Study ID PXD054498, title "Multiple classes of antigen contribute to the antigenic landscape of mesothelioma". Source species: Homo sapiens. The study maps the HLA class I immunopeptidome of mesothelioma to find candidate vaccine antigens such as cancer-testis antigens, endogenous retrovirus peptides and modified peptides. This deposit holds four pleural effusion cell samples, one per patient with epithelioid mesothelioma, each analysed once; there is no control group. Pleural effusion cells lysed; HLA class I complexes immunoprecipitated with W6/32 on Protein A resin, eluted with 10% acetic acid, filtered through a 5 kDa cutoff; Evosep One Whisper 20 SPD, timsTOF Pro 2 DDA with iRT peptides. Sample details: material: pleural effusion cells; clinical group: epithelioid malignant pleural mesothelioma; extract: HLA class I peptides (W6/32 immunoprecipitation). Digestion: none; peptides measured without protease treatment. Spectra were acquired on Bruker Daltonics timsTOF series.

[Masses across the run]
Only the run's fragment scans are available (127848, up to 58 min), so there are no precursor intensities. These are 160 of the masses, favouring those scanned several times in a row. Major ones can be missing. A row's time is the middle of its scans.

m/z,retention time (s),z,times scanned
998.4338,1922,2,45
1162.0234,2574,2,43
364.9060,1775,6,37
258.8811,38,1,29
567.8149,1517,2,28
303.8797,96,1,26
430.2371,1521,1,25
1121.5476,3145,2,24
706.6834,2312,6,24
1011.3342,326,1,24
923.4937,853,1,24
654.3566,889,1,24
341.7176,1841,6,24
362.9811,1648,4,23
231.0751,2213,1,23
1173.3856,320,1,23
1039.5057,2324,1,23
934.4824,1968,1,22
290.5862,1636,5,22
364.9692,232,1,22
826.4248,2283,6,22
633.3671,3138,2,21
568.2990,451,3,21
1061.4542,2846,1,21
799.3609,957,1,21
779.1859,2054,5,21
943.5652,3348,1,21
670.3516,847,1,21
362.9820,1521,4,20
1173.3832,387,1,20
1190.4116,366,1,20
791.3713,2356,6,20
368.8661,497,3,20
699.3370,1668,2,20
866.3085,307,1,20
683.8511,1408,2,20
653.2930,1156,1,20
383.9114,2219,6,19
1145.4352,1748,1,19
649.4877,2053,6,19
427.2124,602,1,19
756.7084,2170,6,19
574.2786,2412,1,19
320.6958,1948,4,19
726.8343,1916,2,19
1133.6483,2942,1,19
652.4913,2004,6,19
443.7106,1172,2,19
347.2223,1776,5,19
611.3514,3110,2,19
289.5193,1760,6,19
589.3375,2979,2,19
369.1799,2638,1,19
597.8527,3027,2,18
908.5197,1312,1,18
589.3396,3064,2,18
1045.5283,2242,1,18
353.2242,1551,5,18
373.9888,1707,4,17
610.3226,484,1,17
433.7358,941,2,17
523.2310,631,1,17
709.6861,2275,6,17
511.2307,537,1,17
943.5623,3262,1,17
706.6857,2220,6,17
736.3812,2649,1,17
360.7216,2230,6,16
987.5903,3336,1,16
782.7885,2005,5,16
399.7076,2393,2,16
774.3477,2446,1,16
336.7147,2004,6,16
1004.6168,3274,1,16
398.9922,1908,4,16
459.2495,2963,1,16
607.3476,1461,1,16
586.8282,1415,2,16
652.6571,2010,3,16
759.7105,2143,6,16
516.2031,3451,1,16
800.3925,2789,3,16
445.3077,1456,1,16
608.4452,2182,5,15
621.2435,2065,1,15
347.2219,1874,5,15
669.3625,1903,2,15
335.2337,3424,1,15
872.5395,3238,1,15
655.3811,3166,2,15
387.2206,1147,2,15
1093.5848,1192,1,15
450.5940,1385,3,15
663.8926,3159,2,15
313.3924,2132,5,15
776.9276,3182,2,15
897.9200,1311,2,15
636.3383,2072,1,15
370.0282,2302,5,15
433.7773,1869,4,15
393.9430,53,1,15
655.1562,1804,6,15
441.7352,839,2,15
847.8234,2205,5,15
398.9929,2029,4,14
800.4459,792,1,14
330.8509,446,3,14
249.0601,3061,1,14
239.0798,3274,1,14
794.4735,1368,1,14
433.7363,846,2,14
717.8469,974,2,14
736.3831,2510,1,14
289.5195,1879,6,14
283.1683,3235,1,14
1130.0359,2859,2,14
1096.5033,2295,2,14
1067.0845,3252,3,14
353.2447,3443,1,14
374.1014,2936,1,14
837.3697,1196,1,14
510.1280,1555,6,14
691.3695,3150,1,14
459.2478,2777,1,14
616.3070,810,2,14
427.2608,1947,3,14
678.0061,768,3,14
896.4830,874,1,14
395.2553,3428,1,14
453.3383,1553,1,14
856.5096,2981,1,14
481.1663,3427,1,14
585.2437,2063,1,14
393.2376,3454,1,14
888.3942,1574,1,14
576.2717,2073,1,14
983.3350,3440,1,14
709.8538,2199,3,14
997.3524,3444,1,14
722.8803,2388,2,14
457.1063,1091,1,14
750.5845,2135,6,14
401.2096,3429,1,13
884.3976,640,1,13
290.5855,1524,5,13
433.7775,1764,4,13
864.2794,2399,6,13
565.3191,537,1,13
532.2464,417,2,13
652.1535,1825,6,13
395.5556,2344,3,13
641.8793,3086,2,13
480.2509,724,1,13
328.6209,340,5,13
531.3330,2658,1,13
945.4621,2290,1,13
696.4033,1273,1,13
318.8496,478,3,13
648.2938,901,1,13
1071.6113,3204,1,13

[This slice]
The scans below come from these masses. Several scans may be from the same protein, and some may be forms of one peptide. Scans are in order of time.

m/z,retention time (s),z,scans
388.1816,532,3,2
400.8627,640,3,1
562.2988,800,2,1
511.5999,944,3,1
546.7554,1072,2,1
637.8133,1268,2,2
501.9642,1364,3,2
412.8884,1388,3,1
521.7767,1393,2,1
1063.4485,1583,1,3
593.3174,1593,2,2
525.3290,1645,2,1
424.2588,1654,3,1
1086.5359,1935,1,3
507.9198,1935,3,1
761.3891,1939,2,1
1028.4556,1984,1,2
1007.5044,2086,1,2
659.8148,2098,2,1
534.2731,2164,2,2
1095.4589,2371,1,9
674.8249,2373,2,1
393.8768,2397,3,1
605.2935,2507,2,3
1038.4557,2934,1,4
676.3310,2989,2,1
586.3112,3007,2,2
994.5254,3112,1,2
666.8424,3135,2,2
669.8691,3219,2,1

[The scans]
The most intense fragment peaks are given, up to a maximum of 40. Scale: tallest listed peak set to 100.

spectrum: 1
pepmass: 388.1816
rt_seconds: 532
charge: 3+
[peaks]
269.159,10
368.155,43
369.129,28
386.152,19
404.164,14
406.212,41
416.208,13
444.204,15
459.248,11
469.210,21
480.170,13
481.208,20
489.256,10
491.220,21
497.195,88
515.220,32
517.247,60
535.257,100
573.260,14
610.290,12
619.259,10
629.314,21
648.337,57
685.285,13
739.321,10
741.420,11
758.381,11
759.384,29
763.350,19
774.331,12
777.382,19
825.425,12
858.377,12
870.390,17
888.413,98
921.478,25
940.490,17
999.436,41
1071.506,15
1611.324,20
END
Annotated peaks: y4 535.26, y7-NH3 888.41, b4-H2O 497.20, y4-H2O 517.25, y5 648.34, b3-H2O 368.16, y3 406.21, b4 515.22, y6-H2O 759.38, b3-NH3 369.13, y6 777.38, b3 386.15, y7-H2O^2 444.20, EHH internal 404.16, b5-H2O 610.29, y2 269.16, b6-H2O 739.32
Sequence: QEQEIEHHL, 0.99
Protein: Coiled-coil domain-containing protein 50 (CCDC50, Q8IVM0)

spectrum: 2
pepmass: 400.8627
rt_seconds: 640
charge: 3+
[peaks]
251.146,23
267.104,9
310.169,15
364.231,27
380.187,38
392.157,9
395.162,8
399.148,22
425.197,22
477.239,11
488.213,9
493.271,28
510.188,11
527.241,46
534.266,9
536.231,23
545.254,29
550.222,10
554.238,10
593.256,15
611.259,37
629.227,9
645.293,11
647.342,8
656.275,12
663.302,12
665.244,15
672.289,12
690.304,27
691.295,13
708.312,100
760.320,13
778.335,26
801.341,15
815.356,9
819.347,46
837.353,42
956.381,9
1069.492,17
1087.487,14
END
Annotated peaks: y6 708.31, y7-H2O 819.35, PGEDK internal 527.24, y7 837.35, LHE internal 380.19, y5 611.26, b4 493.27, b3 364.23, y6-H2O 690.30, LH internal 251.15, y4-H2O 536.23, y3 425.20, PGED internal 399.15, y9-H2O 1069.49, y5-H2O 593.26, y2 310.17, y9 1087.49, LHEP internal 477.24, y4 554.24, HE internal 267.10, b6 647.34
Sequence: ILHEPGEDKY, 0.99
Protein: Ubiquitin-conjugating enzyme E2 G1 (UBE2G1, P62253)

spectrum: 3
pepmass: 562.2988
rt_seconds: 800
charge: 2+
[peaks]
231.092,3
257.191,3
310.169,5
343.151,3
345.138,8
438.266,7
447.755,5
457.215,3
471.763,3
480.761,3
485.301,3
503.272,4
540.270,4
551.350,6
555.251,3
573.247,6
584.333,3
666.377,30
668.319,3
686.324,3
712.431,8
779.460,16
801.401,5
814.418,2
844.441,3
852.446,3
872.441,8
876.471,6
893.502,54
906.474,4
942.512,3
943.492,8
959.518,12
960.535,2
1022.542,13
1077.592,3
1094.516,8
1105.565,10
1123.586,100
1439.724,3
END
Annotated peaks: parent 1123.59, y7 893.50, y5 666.38, y6 779.46, y8 1022.54, b3 345.14, y3 438.27, y7-NH3 876.47, y4 551.35, b5 573.25, y2 310.17, b6 686.32, b8 942.51, DIKK internal 485.30, b2 231.09, b8^2 471.76, KK internal 257.19, b6-H2O 668.32, b7 814.42
Sequence: TENIDIKKY, 0.99
Protein: Geranylgeranyl pyrophosphate synthase (GGPS1, O95749)

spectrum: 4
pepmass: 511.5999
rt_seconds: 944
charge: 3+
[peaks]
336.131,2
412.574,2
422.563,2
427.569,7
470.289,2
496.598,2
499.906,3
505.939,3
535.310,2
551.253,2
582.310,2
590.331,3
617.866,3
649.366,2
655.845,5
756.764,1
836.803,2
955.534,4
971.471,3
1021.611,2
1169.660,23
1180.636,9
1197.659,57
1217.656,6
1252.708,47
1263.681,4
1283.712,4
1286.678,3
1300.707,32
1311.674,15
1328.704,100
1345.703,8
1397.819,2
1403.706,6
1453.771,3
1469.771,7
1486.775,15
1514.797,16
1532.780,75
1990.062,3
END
Annotated peaks: b10 1328.70, parent 1532.78, b9 1197.66, a10 1300.71, a9 1169.66, b10-NH3 1311.67, b9-NH3 1180.64, y10 1403.71, b10-H2O^2 655.85, b7 955.53, parent-NH3^3 505.94, b9-H2O^2 590.33, y2 336.13
Sequence: EEKRRQKIEMW, 0.90
Protein: Selenoprotein S (SELENOS, Q9BQE4)

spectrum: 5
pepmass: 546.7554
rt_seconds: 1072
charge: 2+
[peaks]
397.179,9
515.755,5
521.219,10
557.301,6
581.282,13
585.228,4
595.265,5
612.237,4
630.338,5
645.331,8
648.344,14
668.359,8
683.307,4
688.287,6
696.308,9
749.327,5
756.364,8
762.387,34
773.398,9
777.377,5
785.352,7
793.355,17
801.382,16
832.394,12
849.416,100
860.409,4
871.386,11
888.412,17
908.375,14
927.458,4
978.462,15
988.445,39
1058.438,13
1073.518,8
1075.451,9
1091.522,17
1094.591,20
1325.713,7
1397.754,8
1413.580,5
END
Annotated peaks: y7 849.42, y6 762.39, b8 888.41, b7 801.38, y8 978.46, y5 648.34, y7-NH3 832.39, b8-NH3 871.39, a7 773.40, y5-H2O 630.34, a8 860.41
Sequence: NESNSRISW, 0.99
Protein: Monocarboxylate transporter 7 (SLC16A6, O15403)

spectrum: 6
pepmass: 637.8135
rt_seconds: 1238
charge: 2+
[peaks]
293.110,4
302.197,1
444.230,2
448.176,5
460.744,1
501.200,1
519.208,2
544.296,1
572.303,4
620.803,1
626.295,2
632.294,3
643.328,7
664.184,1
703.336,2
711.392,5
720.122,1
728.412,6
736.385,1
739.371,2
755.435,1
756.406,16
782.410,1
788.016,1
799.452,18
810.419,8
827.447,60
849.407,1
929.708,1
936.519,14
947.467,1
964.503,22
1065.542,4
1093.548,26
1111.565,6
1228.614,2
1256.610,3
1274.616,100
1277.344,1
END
Annotated peaks: parent 1274.62, b7 827.45, b9 1093.55, b8 964.50, a7 799.45, b6 756.41, a8 936.52, b7-NH3 810.42, b5 643.33, a6 728.41, y3 448.18, b4 572.30, a9 1065.54, y2-H2O 293.11, y5 632.29, b5-NH3 626.30, y4 519.21, b6-NH3 739.37, y6 703.34, b3 444.23, b8-NH3 947.47, y4-H2O 501.20, a4 544.30
Sequence: RTWQALAHEY, 0.99
Protein: Myb/SANT-like DNA-binding domain-containing protein 3 (MSANTD3, Q96H12)

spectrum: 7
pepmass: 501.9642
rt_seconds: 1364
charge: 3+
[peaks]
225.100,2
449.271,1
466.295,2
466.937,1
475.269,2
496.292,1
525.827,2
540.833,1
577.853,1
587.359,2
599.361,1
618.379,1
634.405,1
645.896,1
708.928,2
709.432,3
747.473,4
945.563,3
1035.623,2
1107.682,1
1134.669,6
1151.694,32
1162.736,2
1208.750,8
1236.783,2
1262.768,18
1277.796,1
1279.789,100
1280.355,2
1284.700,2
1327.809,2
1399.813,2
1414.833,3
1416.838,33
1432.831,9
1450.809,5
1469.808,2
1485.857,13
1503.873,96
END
Annotated peaks: y10 1279.79, parent 1503.87, y11 1416.84, y9 1151.69, y10-NH3 1262.77, y9-NH3 1134.67, y6 747.47, b11 1414.83, y11^2+i 709.43, y11-NH3 1399.81, y11^2 708.93, y8^2 525.83, b10-NH3 1284.70, b2 225.10, b9^2 577.85, parent-NH3^3 496.29, y5 634.41
Sequence: SHKTFRIKRFLA, 0.99
Protein: Large ribosomal subunit protein eL39 (RPL39, P62891)

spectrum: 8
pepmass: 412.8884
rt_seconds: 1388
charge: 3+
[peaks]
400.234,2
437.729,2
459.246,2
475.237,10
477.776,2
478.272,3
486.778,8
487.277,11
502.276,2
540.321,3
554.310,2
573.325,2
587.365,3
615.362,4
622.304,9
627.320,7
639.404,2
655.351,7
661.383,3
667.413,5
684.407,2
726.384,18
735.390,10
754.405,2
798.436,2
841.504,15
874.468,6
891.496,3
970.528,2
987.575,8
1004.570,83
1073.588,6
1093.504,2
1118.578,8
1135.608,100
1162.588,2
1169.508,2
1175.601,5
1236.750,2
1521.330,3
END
Annotated peaks: y8 1135.61, y7 1004.57, y3 475.24, y5 735.39, y4 622.30, y8-NH3 1118.58, y6-NH3 874.47, b5 615.36, a5 587.37, b4 502.28, RIFH internal 554.31, y6-NH3^2 437.73
Sequence: TMIRIFHRY, 0.99
Protein: Protein S100-Z (S100Z, Q8WXG8)

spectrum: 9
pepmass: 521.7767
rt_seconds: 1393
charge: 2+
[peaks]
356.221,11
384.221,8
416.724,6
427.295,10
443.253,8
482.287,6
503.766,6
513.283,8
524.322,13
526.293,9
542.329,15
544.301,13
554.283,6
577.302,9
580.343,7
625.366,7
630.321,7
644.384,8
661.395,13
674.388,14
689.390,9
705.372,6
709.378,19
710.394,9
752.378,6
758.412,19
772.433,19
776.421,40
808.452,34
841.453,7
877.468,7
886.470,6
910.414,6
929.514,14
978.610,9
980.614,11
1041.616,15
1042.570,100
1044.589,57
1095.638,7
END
Annotated peaks: b8 776.42, y8 808.45, y7 709.38, b8-H2O 758.41, a7 661.40, KGGL internal 356.22, b7 689.39, b9 877.47
Sequence: AYVKGGLSTF, 0.99
Protein: Exocyst complex component 2 (EXOC2, Q96KP1)

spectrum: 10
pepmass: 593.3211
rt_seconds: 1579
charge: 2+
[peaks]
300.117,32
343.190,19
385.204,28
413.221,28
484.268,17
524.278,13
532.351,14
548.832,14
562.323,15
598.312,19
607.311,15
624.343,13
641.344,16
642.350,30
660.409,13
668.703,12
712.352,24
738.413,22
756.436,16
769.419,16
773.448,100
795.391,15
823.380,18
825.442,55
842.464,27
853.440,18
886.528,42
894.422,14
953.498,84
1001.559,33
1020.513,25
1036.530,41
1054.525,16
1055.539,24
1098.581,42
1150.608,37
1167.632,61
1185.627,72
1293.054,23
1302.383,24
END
Annotated peaks: y7 773.45, b9 953.50, parent 1185.63, b8 825.44, y8 886.53, y10 1098.58, b10-H2O 1036.53, y9 1001.56, b3 300.12, b8^2 413.22, b7 712.35, y3-H2O 343.19, b6 598.31, y7-NH3 756.44, b10 1054.53
Sequence: SPDLGKNLQTL, 0.99
Protein: E3 ISG15--protein ligase HERC5 (HERC5, Q9UII4)

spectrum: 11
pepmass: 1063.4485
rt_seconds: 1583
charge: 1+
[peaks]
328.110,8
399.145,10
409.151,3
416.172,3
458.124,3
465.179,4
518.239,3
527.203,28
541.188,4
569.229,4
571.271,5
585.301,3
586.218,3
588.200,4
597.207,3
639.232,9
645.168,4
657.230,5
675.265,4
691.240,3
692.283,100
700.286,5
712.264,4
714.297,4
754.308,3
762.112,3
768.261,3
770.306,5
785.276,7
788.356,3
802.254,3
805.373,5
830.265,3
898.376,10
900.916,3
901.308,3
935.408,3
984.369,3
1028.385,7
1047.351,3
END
Annotated peaks: y6 692.28, PDDAQ internal 527.20, b8 898.38, PDDA internal 399.15, PDD internal 328.11, y7 805.37, b7 770.31, y6-NH3 675.27, y7-NH3 788.36
Sequence: EEIPDDAQF, 0.99
Protein: Eukaryotic translation initiation factor 4E-binding protein 3 (EIF4EBP3, O60516)

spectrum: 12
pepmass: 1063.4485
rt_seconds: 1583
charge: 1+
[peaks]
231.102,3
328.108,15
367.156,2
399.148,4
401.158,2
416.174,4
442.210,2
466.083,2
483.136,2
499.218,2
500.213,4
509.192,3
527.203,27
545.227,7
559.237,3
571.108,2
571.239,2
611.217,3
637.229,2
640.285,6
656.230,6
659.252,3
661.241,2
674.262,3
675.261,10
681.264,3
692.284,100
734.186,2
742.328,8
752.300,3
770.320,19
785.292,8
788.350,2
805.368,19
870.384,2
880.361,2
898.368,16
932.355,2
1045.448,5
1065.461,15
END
Same precursor as scan 11 and at about the same time. Shared peaks include that scan's b7, b8, y6 and y7.
Annotated peaks: y6 692.28, PDDAQ internal 527.20, y7 805.37, b7 770.32, b8 898.37, PDD internal 328.11, y6-NH3 675.26, a7 742.33, parent-H2O 1045.45, PDDA internal 399.15, b6-H2O 681.26, y6-H2O 674.26, b7-H2O 752.30, a2 231.10, b8-H2O 880.36, y7-NH3 788.35, a8 870.38
Sequence: EEIPDDAQF, 0.99
Protein: Eukaryotic translation initiation factor 4E-binding protein 3 (EIF4EBP3, O60516)

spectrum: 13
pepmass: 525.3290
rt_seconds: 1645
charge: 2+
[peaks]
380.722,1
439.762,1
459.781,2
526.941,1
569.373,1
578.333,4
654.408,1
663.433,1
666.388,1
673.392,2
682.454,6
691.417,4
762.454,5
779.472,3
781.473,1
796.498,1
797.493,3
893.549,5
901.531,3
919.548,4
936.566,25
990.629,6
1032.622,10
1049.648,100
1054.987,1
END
Annotated peaks: parent 1049.65, y6 682.45, y8 893.55, b7 762.45, b6 691.42, b5 578.33, y7-NH3 779.47, b8-NH3 901.53, b8^2 459.78, y7 796.50, a6 663.43
Sequence: RPNPILARL, 0.99
Protein: NF-kappa-B inhibitor beta (NFKBIB, Q15653)

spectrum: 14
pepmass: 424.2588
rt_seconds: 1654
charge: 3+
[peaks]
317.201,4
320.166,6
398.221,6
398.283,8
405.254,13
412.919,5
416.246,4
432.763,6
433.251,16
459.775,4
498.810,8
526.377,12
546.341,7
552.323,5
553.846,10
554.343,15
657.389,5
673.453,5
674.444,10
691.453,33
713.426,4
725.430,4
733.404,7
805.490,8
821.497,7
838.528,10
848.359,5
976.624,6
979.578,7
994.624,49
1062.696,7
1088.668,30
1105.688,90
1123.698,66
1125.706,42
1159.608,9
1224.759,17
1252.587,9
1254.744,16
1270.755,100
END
Annotated peaks: parent 1270.76, b8 1105.69, y5 691.45, b8-NH3 1088.67, b3 433.25, a3 405.25, KRLK internal 526.38, y6 838.53, y5-NH3 674.44, KRL internal 398.28, y6-NH3 821.50, y4-NH3 546.34, b2 320.17, b6^2 432.76
Sequence: RYIFKRLKF, 0.99
Protein: Lysophospholipid acyltransferase 5 (LPCAT3, Q6P1A2)

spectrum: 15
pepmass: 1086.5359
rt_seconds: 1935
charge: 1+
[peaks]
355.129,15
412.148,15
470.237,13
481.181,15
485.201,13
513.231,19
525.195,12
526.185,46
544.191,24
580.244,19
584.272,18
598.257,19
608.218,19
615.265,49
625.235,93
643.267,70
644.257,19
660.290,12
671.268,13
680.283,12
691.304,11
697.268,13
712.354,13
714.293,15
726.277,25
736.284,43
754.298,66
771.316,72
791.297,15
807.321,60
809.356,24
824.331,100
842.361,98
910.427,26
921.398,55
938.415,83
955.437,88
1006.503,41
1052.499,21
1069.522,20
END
Annotated peaks: b8-H2O 824.33, b8 842.36, b6-H2O 625.24, b9 955.44, b9-NH3 938.42, b7 771.32, b6 643.27, b7-NH3 754.30, a6 615.27, b5-H2O 526.19, b5 544.19, parent-NH3 1069.52
Sequence: EENGNVQALL, 0.99
Protein: E3 ISG15--protein ligase HERC5 (HERC5, Q9UII4)

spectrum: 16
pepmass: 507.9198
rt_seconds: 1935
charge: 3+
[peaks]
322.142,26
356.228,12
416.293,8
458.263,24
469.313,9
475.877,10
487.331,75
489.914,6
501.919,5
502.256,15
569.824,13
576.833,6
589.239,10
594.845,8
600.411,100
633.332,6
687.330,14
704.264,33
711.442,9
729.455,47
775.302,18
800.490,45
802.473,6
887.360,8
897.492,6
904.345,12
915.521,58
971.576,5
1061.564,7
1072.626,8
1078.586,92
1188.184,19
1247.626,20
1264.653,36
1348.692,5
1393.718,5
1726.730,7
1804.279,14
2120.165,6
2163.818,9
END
Annotated peaks: y5 600.41, y9 1078.59, y4 487.33, y8 915.52, y6 729.46, y7 800.49, y10 1264.65, b5-H2O 704.26, y8^2 458.26, y10-NH3 1247.63, b6-H2O 775.30, parent-NH3^3 502.26, b11-NH3^2 687.33, y6-H2O^2 356.23, b7-H2O 904.35, b4-H2O 589.24, y4-H2O 469.31, y6-H2O 711.44, y3 416.29, y9-NH3 1061.56, y8-H2O 897.49, y11 1393.72, parent-H2O^3 501.92
Sequence: QEWYDAEIARKL, 0.99
Protein: Coiled-coil domain-containing protein 50 (CCDC50, Q8IVM0)

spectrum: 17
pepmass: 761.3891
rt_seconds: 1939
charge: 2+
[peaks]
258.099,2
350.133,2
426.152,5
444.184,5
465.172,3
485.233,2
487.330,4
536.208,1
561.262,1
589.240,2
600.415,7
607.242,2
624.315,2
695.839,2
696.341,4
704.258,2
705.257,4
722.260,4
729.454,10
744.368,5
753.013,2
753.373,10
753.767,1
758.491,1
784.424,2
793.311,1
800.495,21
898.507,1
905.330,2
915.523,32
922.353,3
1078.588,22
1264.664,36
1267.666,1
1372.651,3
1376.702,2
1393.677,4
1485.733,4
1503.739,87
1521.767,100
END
The same neutral mass as scan 16, at another charge and at about the same time. Shared peaks include that scan's y4, y5, y6, y7, y8, y9 and y10.
Annotated peaks: parent 1521.77, y10 1264.66, y8 915.52, y9 1078.59, y7 800.50, y6 729.45, y5 600.42, b3 444.18, y11 1393.68, b5-NH3 705.26, b5 722.26, y4 487.33, b11-H2O 1372.65, WYD internal 465.17, b7 922.35, b4-H2O 589.24, b4 607.24, b5-H2O 704.26, YDA internal 350.13, b7-NH3 905.33, b11^2 695.84, y10-NH3^2 624.32, y11-NH3 1376.70, WYDA internal 536.21, y8-NH3 898.51, b6 793.31
Sequence: QEWYDAEIARKL, 0.99
Protein: Coiled-coil domain-containing protein 50 (CCDC50, Q8IVM0)

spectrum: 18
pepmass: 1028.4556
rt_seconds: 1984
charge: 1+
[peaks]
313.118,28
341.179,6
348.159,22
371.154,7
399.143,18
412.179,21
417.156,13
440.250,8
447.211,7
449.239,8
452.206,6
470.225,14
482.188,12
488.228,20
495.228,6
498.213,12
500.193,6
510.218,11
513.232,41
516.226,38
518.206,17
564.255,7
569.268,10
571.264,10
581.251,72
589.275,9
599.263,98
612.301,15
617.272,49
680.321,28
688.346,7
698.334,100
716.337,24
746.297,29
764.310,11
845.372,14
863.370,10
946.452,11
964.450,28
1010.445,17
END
Annotated peaks: b7-H2O 698.33, b6-H2O 599.26, b6 617.27, y4 513.23, b5 516.23, parent-CH4SO 964.45, y2 313.12, b7 716.34, TVM[+15.9949] internal 348.16, a5 488.23, b4-H2O 399.14, parent-H2O 1010.45, y5 612.30, b4 417.16, b5-H2O 498.21, b8 863.37, a6 589.28, y4-CH4SO 449.24, a7 688.35, y4-H2O 495.23
Sequence: EESAVTVM[+15.9949]F, 0.99
Protein: Methionine adenosyltransferase 2 subunit beta (MAT2B, Q9NZL9)

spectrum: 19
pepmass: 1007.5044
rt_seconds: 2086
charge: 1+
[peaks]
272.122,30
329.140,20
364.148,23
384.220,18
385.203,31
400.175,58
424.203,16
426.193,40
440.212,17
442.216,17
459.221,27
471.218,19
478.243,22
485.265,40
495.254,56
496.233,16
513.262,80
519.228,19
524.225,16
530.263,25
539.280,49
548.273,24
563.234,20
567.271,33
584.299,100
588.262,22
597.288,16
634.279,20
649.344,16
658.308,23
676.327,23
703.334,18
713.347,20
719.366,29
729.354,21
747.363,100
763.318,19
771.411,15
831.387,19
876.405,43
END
Annotated peaks: b6 584.30, b7 747.36, b5 513.26, b4 400.18, b8 876.41, a5 485.27, b6-NH3 567.27, b3 272.12, y6-NH3 719.37, AYE internal 364.15, b7-H2O 729.35, EAQ internal 329.14, AQLA internal 384.22, y3 424.20, b5-NH3 496.23
Sequence: AEAQLAYEL, 0.99
Protein: Flotillin-2 (FLOT2, Q14254)

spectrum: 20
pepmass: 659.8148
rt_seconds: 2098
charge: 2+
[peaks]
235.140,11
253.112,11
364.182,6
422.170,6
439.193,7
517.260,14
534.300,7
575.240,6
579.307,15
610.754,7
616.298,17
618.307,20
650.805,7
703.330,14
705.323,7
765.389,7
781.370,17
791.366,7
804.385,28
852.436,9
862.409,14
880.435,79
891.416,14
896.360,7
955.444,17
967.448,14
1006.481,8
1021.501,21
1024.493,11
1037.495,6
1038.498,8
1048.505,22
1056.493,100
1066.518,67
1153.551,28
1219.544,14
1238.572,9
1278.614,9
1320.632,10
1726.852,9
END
Annotated peaks: y9 1056.49, b8 880.44, b9 1066.52, b10 1153.55, b9-H2O 1048.51, b7 781.37, y8 955.44, b5 579.31, b8-H2O 862.41, y10 1219.54, y2 253.11, a2 235.14, a8 852.44, y9-H2O 1038.50, parent-H2O^2 650.81, y3 439.19, b3 364.18
Sequence: VYTSKSDVWSF, 0.99
Protein: Tyrosine-protein kinase receptor UFO (AXL, P30530)

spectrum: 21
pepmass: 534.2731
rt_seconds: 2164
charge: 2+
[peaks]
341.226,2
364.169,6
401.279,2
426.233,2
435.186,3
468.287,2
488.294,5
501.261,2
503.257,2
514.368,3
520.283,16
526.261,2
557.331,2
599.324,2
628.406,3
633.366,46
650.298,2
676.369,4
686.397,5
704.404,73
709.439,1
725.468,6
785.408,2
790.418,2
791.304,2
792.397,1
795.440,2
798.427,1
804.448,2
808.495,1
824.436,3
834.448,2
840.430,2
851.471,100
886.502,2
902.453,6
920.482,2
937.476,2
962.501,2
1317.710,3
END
Annotated peaks: y7 851.47, y6 704.40, y5 633.37, y4 520.28, b8 902.45, y6-H2O 686.40, FALR internal 488.29, b4 435.19, y8-H2O 962.50, y4-NH3 503.26, ALR internal 341.23, LRPT internal 468.29, y7-NH3 834.45, y7^2 426.23
Sequence: SEFALRPTF, 0.99
Protein: E3 ISG15--protein ligase HERC5 (HERC5, Q9UII4)

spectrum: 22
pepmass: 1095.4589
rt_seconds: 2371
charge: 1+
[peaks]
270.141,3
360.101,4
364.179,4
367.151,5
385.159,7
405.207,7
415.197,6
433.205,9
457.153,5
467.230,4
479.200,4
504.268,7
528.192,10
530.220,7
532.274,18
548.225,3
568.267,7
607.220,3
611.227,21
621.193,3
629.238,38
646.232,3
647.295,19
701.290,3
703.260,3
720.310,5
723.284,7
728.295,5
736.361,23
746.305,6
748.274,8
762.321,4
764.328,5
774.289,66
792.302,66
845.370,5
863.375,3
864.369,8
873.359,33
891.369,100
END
Annotated peaks: b8 891.37, b7-H2O 774.29, b7 792.30, b6 629.24, b8-H2O 873.36, y6 736.36, b6-H2O 611.23, PATYV internal 532.27, b5 528.19, PATY internal 433.21, y4 568.27, b4 457.15, TYV internal 364.18, y3 467.23, b3 360.10, a8 863.38, PAT internal 270.14
Sequence: DEDPATYVW, 0.99
Protein: Hyaluronan synthase 1 (HAS1, Q92839)

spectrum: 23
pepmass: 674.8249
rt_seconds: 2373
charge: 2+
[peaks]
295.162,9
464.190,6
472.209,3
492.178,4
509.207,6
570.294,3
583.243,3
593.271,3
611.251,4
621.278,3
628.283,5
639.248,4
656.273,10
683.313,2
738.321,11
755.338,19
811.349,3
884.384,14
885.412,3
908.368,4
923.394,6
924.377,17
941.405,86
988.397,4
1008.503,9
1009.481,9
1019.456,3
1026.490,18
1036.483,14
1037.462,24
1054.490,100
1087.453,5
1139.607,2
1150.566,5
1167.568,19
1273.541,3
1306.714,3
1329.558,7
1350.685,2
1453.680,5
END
Annotated peaks: b9 1054.49, b8 941.41, b9-NH3 1037.46, b10 1167.57, b6 755.34, a9 1026.49, b8-NH3 924.38, b7 884.38, b9-H2O 1036.48, b6-NH3 738.32, b5 656.27, y2 295.16, b8-H2O 923.39, b4 509.21, a5 628.28, b4-NH3 492.18, b5-NH3 639.25
Sequence: QENHFVEGLLY, 0.99
Protein: Delta(24)-sterol reductase (DHCR24, Q15392)

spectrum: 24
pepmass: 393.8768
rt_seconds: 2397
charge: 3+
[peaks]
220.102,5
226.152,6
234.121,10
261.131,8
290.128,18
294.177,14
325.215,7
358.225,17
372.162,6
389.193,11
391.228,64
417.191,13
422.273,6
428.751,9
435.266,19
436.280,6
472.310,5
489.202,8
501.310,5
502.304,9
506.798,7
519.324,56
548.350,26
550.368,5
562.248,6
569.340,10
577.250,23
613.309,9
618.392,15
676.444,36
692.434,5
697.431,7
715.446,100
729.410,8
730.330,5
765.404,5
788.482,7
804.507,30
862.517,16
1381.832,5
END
Annotated peaks: y6 715.45, y3 391.23, y4 519.32, a2 290.13, y6^2 358.23, y7 862.52, y5 618.39, y2 294.18, y4-NH3 502.30, PVK internal 325.22, PVKP internal 422.27, b4 562.25, KP internal 226.15, PVKPK internal 550.37, y4-H2O 501.31
Sequence: MWFPVKPKF, 0.90
Protein: E3 ISG15--protein ligase HERC5 (HERC5, Q9UII4)

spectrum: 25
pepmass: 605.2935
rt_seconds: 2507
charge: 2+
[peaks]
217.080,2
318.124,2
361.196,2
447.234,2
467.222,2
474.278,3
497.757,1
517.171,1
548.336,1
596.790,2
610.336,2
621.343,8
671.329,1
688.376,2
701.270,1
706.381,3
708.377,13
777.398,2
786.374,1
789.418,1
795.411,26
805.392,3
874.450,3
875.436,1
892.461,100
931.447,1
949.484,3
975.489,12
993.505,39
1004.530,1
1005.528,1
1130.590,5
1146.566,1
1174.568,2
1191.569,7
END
Annotated peaks: y7 892.46, y8 993.51, y6 795.41, y5 708.38, y8-H2O 975.49, y4 621.34, y7-H2O 874.45, y3 474.28, y2 361.20, PSSFLR internal 688.38, y6-H2O 777.40, b2 217.08, b3 318.12, y7-NH3 875.44
Sequence: SETPSSFLRW, 0.99
Protein: Hyaluronan synthase 1 (HAS1, Q92839)

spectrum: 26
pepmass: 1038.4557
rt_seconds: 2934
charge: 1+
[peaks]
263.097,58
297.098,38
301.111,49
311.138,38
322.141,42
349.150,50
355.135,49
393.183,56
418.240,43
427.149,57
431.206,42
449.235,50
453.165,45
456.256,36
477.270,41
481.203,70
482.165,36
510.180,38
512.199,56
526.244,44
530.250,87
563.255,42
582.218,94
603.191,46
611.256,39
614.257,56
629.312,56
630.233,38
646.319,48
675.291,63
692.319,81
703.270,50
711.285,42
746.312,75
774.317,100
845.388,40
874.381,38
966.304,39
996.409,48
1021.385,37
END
Annotated peaks: b7 774.32, a7 746.31, b2 263.10, b6 703.27
Sequence: DFYYGGAVF, 0.90
Protein: Globoside alpha-1,3-N-acetylgalactosaminyltransferase 1 (GBGT1, Q8N5D6)

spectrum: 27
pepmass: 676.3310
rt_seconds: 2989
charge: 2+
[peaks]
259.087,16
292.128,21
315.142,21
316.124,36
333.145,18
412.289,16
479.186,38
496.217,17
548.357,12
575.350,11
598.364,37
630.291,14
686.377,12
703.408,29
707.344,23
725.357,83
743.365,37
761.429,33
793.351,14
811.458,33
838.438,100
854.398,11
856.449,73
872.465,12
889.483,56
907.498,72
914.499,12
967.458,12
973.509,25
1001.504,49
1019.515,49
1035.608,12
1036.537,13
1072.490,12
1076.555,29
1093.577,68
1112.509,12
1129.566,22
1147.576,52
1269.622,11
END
Annotated peaks: b7-H2O 838.44, b6-H2O 725.36, b7 856.45, y7 907.50, y8 1093.58, b9 1147.58, b8 1019.52, b8-H2O 1001.50, y3-NH3 479.19, b6 743.37, y2-NH3 316.12, y8-NH3 1076.56, b9-H2O 1129.57, YQ internal 292.13, y2-H2O 315.14, y3 496.22, b2 259.09, GKLI internal 412.29, b5 630.29
Sequence: EEWGKLIYQW, 0.99
Protein: Vacuolar protein-sorting-associated protein 25 (VPS25, Q9BRG1)

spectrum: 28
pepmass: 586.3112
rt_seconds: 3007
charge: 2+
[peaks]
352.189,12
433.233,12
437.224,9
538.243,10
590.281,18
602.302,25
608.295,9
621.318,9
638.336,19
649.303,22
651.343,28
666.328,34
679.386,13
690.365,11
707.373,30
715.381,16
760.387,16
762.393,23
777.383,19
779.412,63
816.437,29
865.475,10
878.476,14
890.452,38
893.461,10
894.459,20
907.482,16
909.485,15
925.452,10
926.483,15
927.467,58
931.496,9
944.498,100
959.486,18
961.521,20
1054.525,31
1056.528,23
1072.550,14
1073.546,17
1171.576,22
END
Annotated peaks: y7 944.50, y7-NH3 927.47, y8-H2O 1054.53, b6 707.37, y6 816.44, y4 602.30, y8+i 1073.55, y5 715.38, y7-H2O 926.48, y8 1072.55, a6 679.39, b6-NH3 690.37, b7 893.46, IHW internal 437.22
Sequence: VQQTIHWLF, 0.99
Protein: Lysophospholipid acyltransferase 5 (LPCAT3, Q6P1A2)

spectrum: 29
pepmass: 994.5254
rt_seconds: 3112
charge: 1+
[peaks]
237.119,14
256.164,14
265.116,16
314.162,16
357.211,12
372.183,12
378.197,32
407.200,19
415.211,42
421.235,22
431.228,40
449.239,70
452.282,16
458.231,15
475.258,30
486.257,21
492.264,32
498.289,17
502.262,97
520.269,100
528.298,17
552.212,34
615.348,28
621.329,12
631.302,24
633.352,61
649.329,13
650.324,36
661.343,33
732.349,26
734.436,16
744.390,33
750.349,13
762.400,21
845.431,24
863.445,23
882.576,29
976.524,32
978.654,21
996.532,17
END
Annotated peaks: b5 520.27, b5-H2O 502.26, b4 449.24, b6 633.35, ALET internal 415.21, b4-H2O 431.23, b7-H2O 744.39, parent-H2O 976.52, b3 378.20, b6-H2O 615.35, b8-H2O 845.43, b8 863.45, a4 421.24, b7 762.40, y5-H2O 528.30, ALE internal 314.16, b2 265.12, LAA internal 256.16, a2 237.12
Sequence: TYLAALETL, 0.90
Protein: Aldehyde dehydrogenase, mitochondrial (ALDH2, P05091)

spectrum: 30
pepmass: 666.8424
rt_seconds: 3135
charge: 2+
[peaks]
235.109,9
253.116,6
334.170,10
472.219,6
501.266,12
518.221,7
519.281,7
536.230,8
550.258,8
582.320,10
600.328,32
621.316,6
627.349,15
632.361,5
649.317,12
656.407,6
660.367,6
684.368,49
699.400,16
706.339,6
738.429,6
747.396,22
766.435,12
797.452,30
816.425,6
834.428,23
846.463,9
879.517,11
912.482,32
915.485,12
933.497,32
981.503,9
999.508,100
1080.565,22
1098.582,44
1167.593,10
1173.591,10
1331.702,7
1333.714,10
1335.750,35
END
Annotated peaks: y9 999.51, y6 684.37, y10 1098.58, y8 912.48, b9 933.50, y7 797.45, b8 834.43, b10 1080.57, y5 627.35, b9-H2O 915.49, b6 649.32, b3 334.17, b11 1167.59, y9-H2O 981.50, b2 235.11, b5 536.23, b5-H2O 518.22, y2 253.12, b7 706.34, a6 621.32, b8-H2O 816.43
Sequence: AYVSDLGKVFSF, 0.99
Protein: E3 ISG15--protein ligase HERC5 (HERC5, Q9UII4)

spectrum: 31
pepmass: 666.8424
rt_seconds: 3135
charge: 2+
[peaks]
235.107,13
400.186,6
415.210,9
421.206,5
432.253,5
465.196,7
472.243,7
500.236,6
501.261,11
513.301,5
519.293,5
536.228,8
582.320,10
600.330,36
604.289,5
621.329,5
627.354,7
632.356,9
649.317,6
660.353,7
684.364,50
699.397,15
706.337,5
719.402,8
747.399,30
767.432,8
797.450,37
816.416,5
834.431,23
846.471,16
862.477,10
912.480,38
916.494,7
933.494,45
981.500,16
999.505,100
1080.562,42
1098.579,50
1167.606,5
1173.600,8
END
The same precursor as scan 30 and at about the same time. The peaks in common include that scan's b10, b11, y5, y6, y7, y8, y9 and y10.
Annotated peaks: y9 999.51, y10 1098.58, y6 684.36, b9 933.49, b10 1080.56, y8 912.48, y7 797.45, b8 834.43, y9-H2O 981.50, b2 235.11, VSDL internal 415.21, b5 536.23, y5 627.35, YVSD internal 465.20, b6 649.32, y3 400.19, b11 1167.61, b8-H2O 816.42, a6 621.33, GKVF internal 432.25, b4 421.21, b7 706.34
Sequence: AYVSDLGKVFSF, 0.99
Protein: E3 ISG15--protein ligase HERC5 (HERC5, Q9UII4)

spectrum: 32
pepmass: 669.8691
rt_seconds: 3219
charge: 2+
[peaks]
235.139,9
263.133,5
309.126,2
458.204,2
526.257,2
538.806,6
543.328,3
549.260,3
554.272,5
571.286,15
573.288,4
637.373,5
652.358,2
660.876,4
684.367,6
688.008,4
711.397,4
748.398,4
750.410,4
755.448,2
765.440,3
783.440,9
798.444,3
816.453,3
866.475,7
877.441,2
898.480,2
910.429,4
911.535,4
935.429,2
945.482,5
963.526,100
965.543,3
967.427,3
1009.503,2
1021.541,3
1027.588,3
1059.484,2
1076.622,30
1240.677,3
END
Annotated peaks: y8 963.53, y9 1076.62, PTQML internal 571.29, a2 235.14, y7 866.48, y9^2 538.81, b6-H2O 684.37, b2 263.13, y5 637.37, y6-NH3 748.40, parent-H2O^2 660.88, y6 765.44, b9-H2O 1027.59, PTQM internal 458.20
Sequence: VYLPTQMLVKF, 0.95
Protein: Tyrosine-protein kinase receptor UFO (AXL, P30530)

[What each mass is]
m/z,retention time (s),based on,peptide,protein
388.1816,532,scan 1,QEQEIEHHL,CCDC50
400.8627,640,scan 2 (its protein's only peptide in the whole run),ILHEPGEDKY,UBE2G1 (rests on one peptide)
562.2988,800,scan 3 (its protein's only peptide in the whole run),TENIDIKKY,GGPS1 (rests on one peptide)
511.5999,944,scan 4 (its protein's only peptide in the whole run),EEKRRQKIEMW,SELENOS (rests on one peptide)
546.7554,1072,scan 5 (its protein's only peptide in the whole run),NESNSRISW,SLC16A6 (rests on one peptide)
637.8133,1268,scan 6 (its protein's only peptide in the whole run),RTWQALAHEY,MSANTD3 (rests on one peptide)
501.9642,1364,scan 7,SHKTFRIKRFLA,RPL39
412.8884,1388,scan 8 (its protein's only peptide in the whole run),TMIRIFHRY,S100Z (rests on one peptide)
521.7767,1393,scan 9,AYVKGGLSTF,EXOC2
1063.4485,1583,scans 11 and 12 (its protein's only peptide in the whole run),EEIPDDAQF,EIF4EBP3 (rests on one peptide)
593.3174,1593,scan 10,SPDLGKNLQTL,HERC5
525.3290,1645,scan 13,RPNPILARL,NFKBIB
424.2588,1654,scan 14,RYIFKRLKF,LPCAT3
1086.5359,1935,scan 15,EENGNVQALL,HERC5
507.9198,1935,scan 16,QEWYDAEIARKL,CCDC50
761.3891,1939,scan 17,QEWYDAEIARKL,CCDC50
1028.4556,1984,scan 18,EESAVTVM[+15.9949]F,MAT2B
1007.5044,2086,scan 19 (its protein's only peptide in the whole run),AEAQLAYEL,FLOT2 (rests on one peptide)
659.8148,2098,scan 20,VYTSKSDVWSF,AXL
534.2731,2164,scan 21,SEFALRPTF,HERC5
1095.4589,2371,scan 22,DEDPATYVW,HAS1
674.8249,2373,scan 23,QENHFVEGLLY,DHCR24
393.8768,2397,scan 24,MWFPVKPKF,HERC5
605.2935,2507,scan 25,SETPSSFLRW,HAS1
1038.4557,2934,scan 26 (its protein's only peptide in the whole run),DFYYGGAVF,GBGT1 (rests on one peptide)
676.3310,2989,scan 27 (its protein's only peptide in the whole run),EEWGKLIYQW,VPS25 (rests on one peptide)
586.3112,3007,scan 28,VQQTIHWLF,LPCAT3
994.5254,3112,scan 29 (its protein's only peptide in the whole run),TYLAALETL,ALDH2 (rests on one peptide)
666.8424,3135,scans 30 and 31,AYVSDLGKVFSF,HERC5
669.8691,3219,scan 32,VYLPTQMLVKF,AXL

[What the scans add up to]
- Scans 1, 16 and 17: 2 peptides of Coiled-coil domain-containing protein 50 (CCDC50, Q8IVM0). These scans cover residues 34-42 and 171-182 of its 306 residues.
- Scans 10, 15, 21, 24, 30 and 31: 5 peptides of E3 ISG15--protein ligase HERC5 (HERC5, Q9UII4). These scans cover residues 309-320, 562-571, 673-681, 754-762 and 810-820 of its 1024 residues.
- Scans 14 and 28: 2 peptides of Lysophospholipid acyltransferase 5 (LPCAT3, Q6P1A2). These scans cover residues 347-355 and 423-431 of its 487 residues.
- Scans 20 and 32: 2 peptides of Tyrosine-protein kinase receptor UFO (AXL, P30530). These scans cover residues 642-652 and 725-735 of its 894 residues.
- Scans 22 and 25: 2 peptides of Hyaluronan synthase 1 (HAS1, Q92839). These scans cover residues 154-162 and 363-372 of its 578 residues.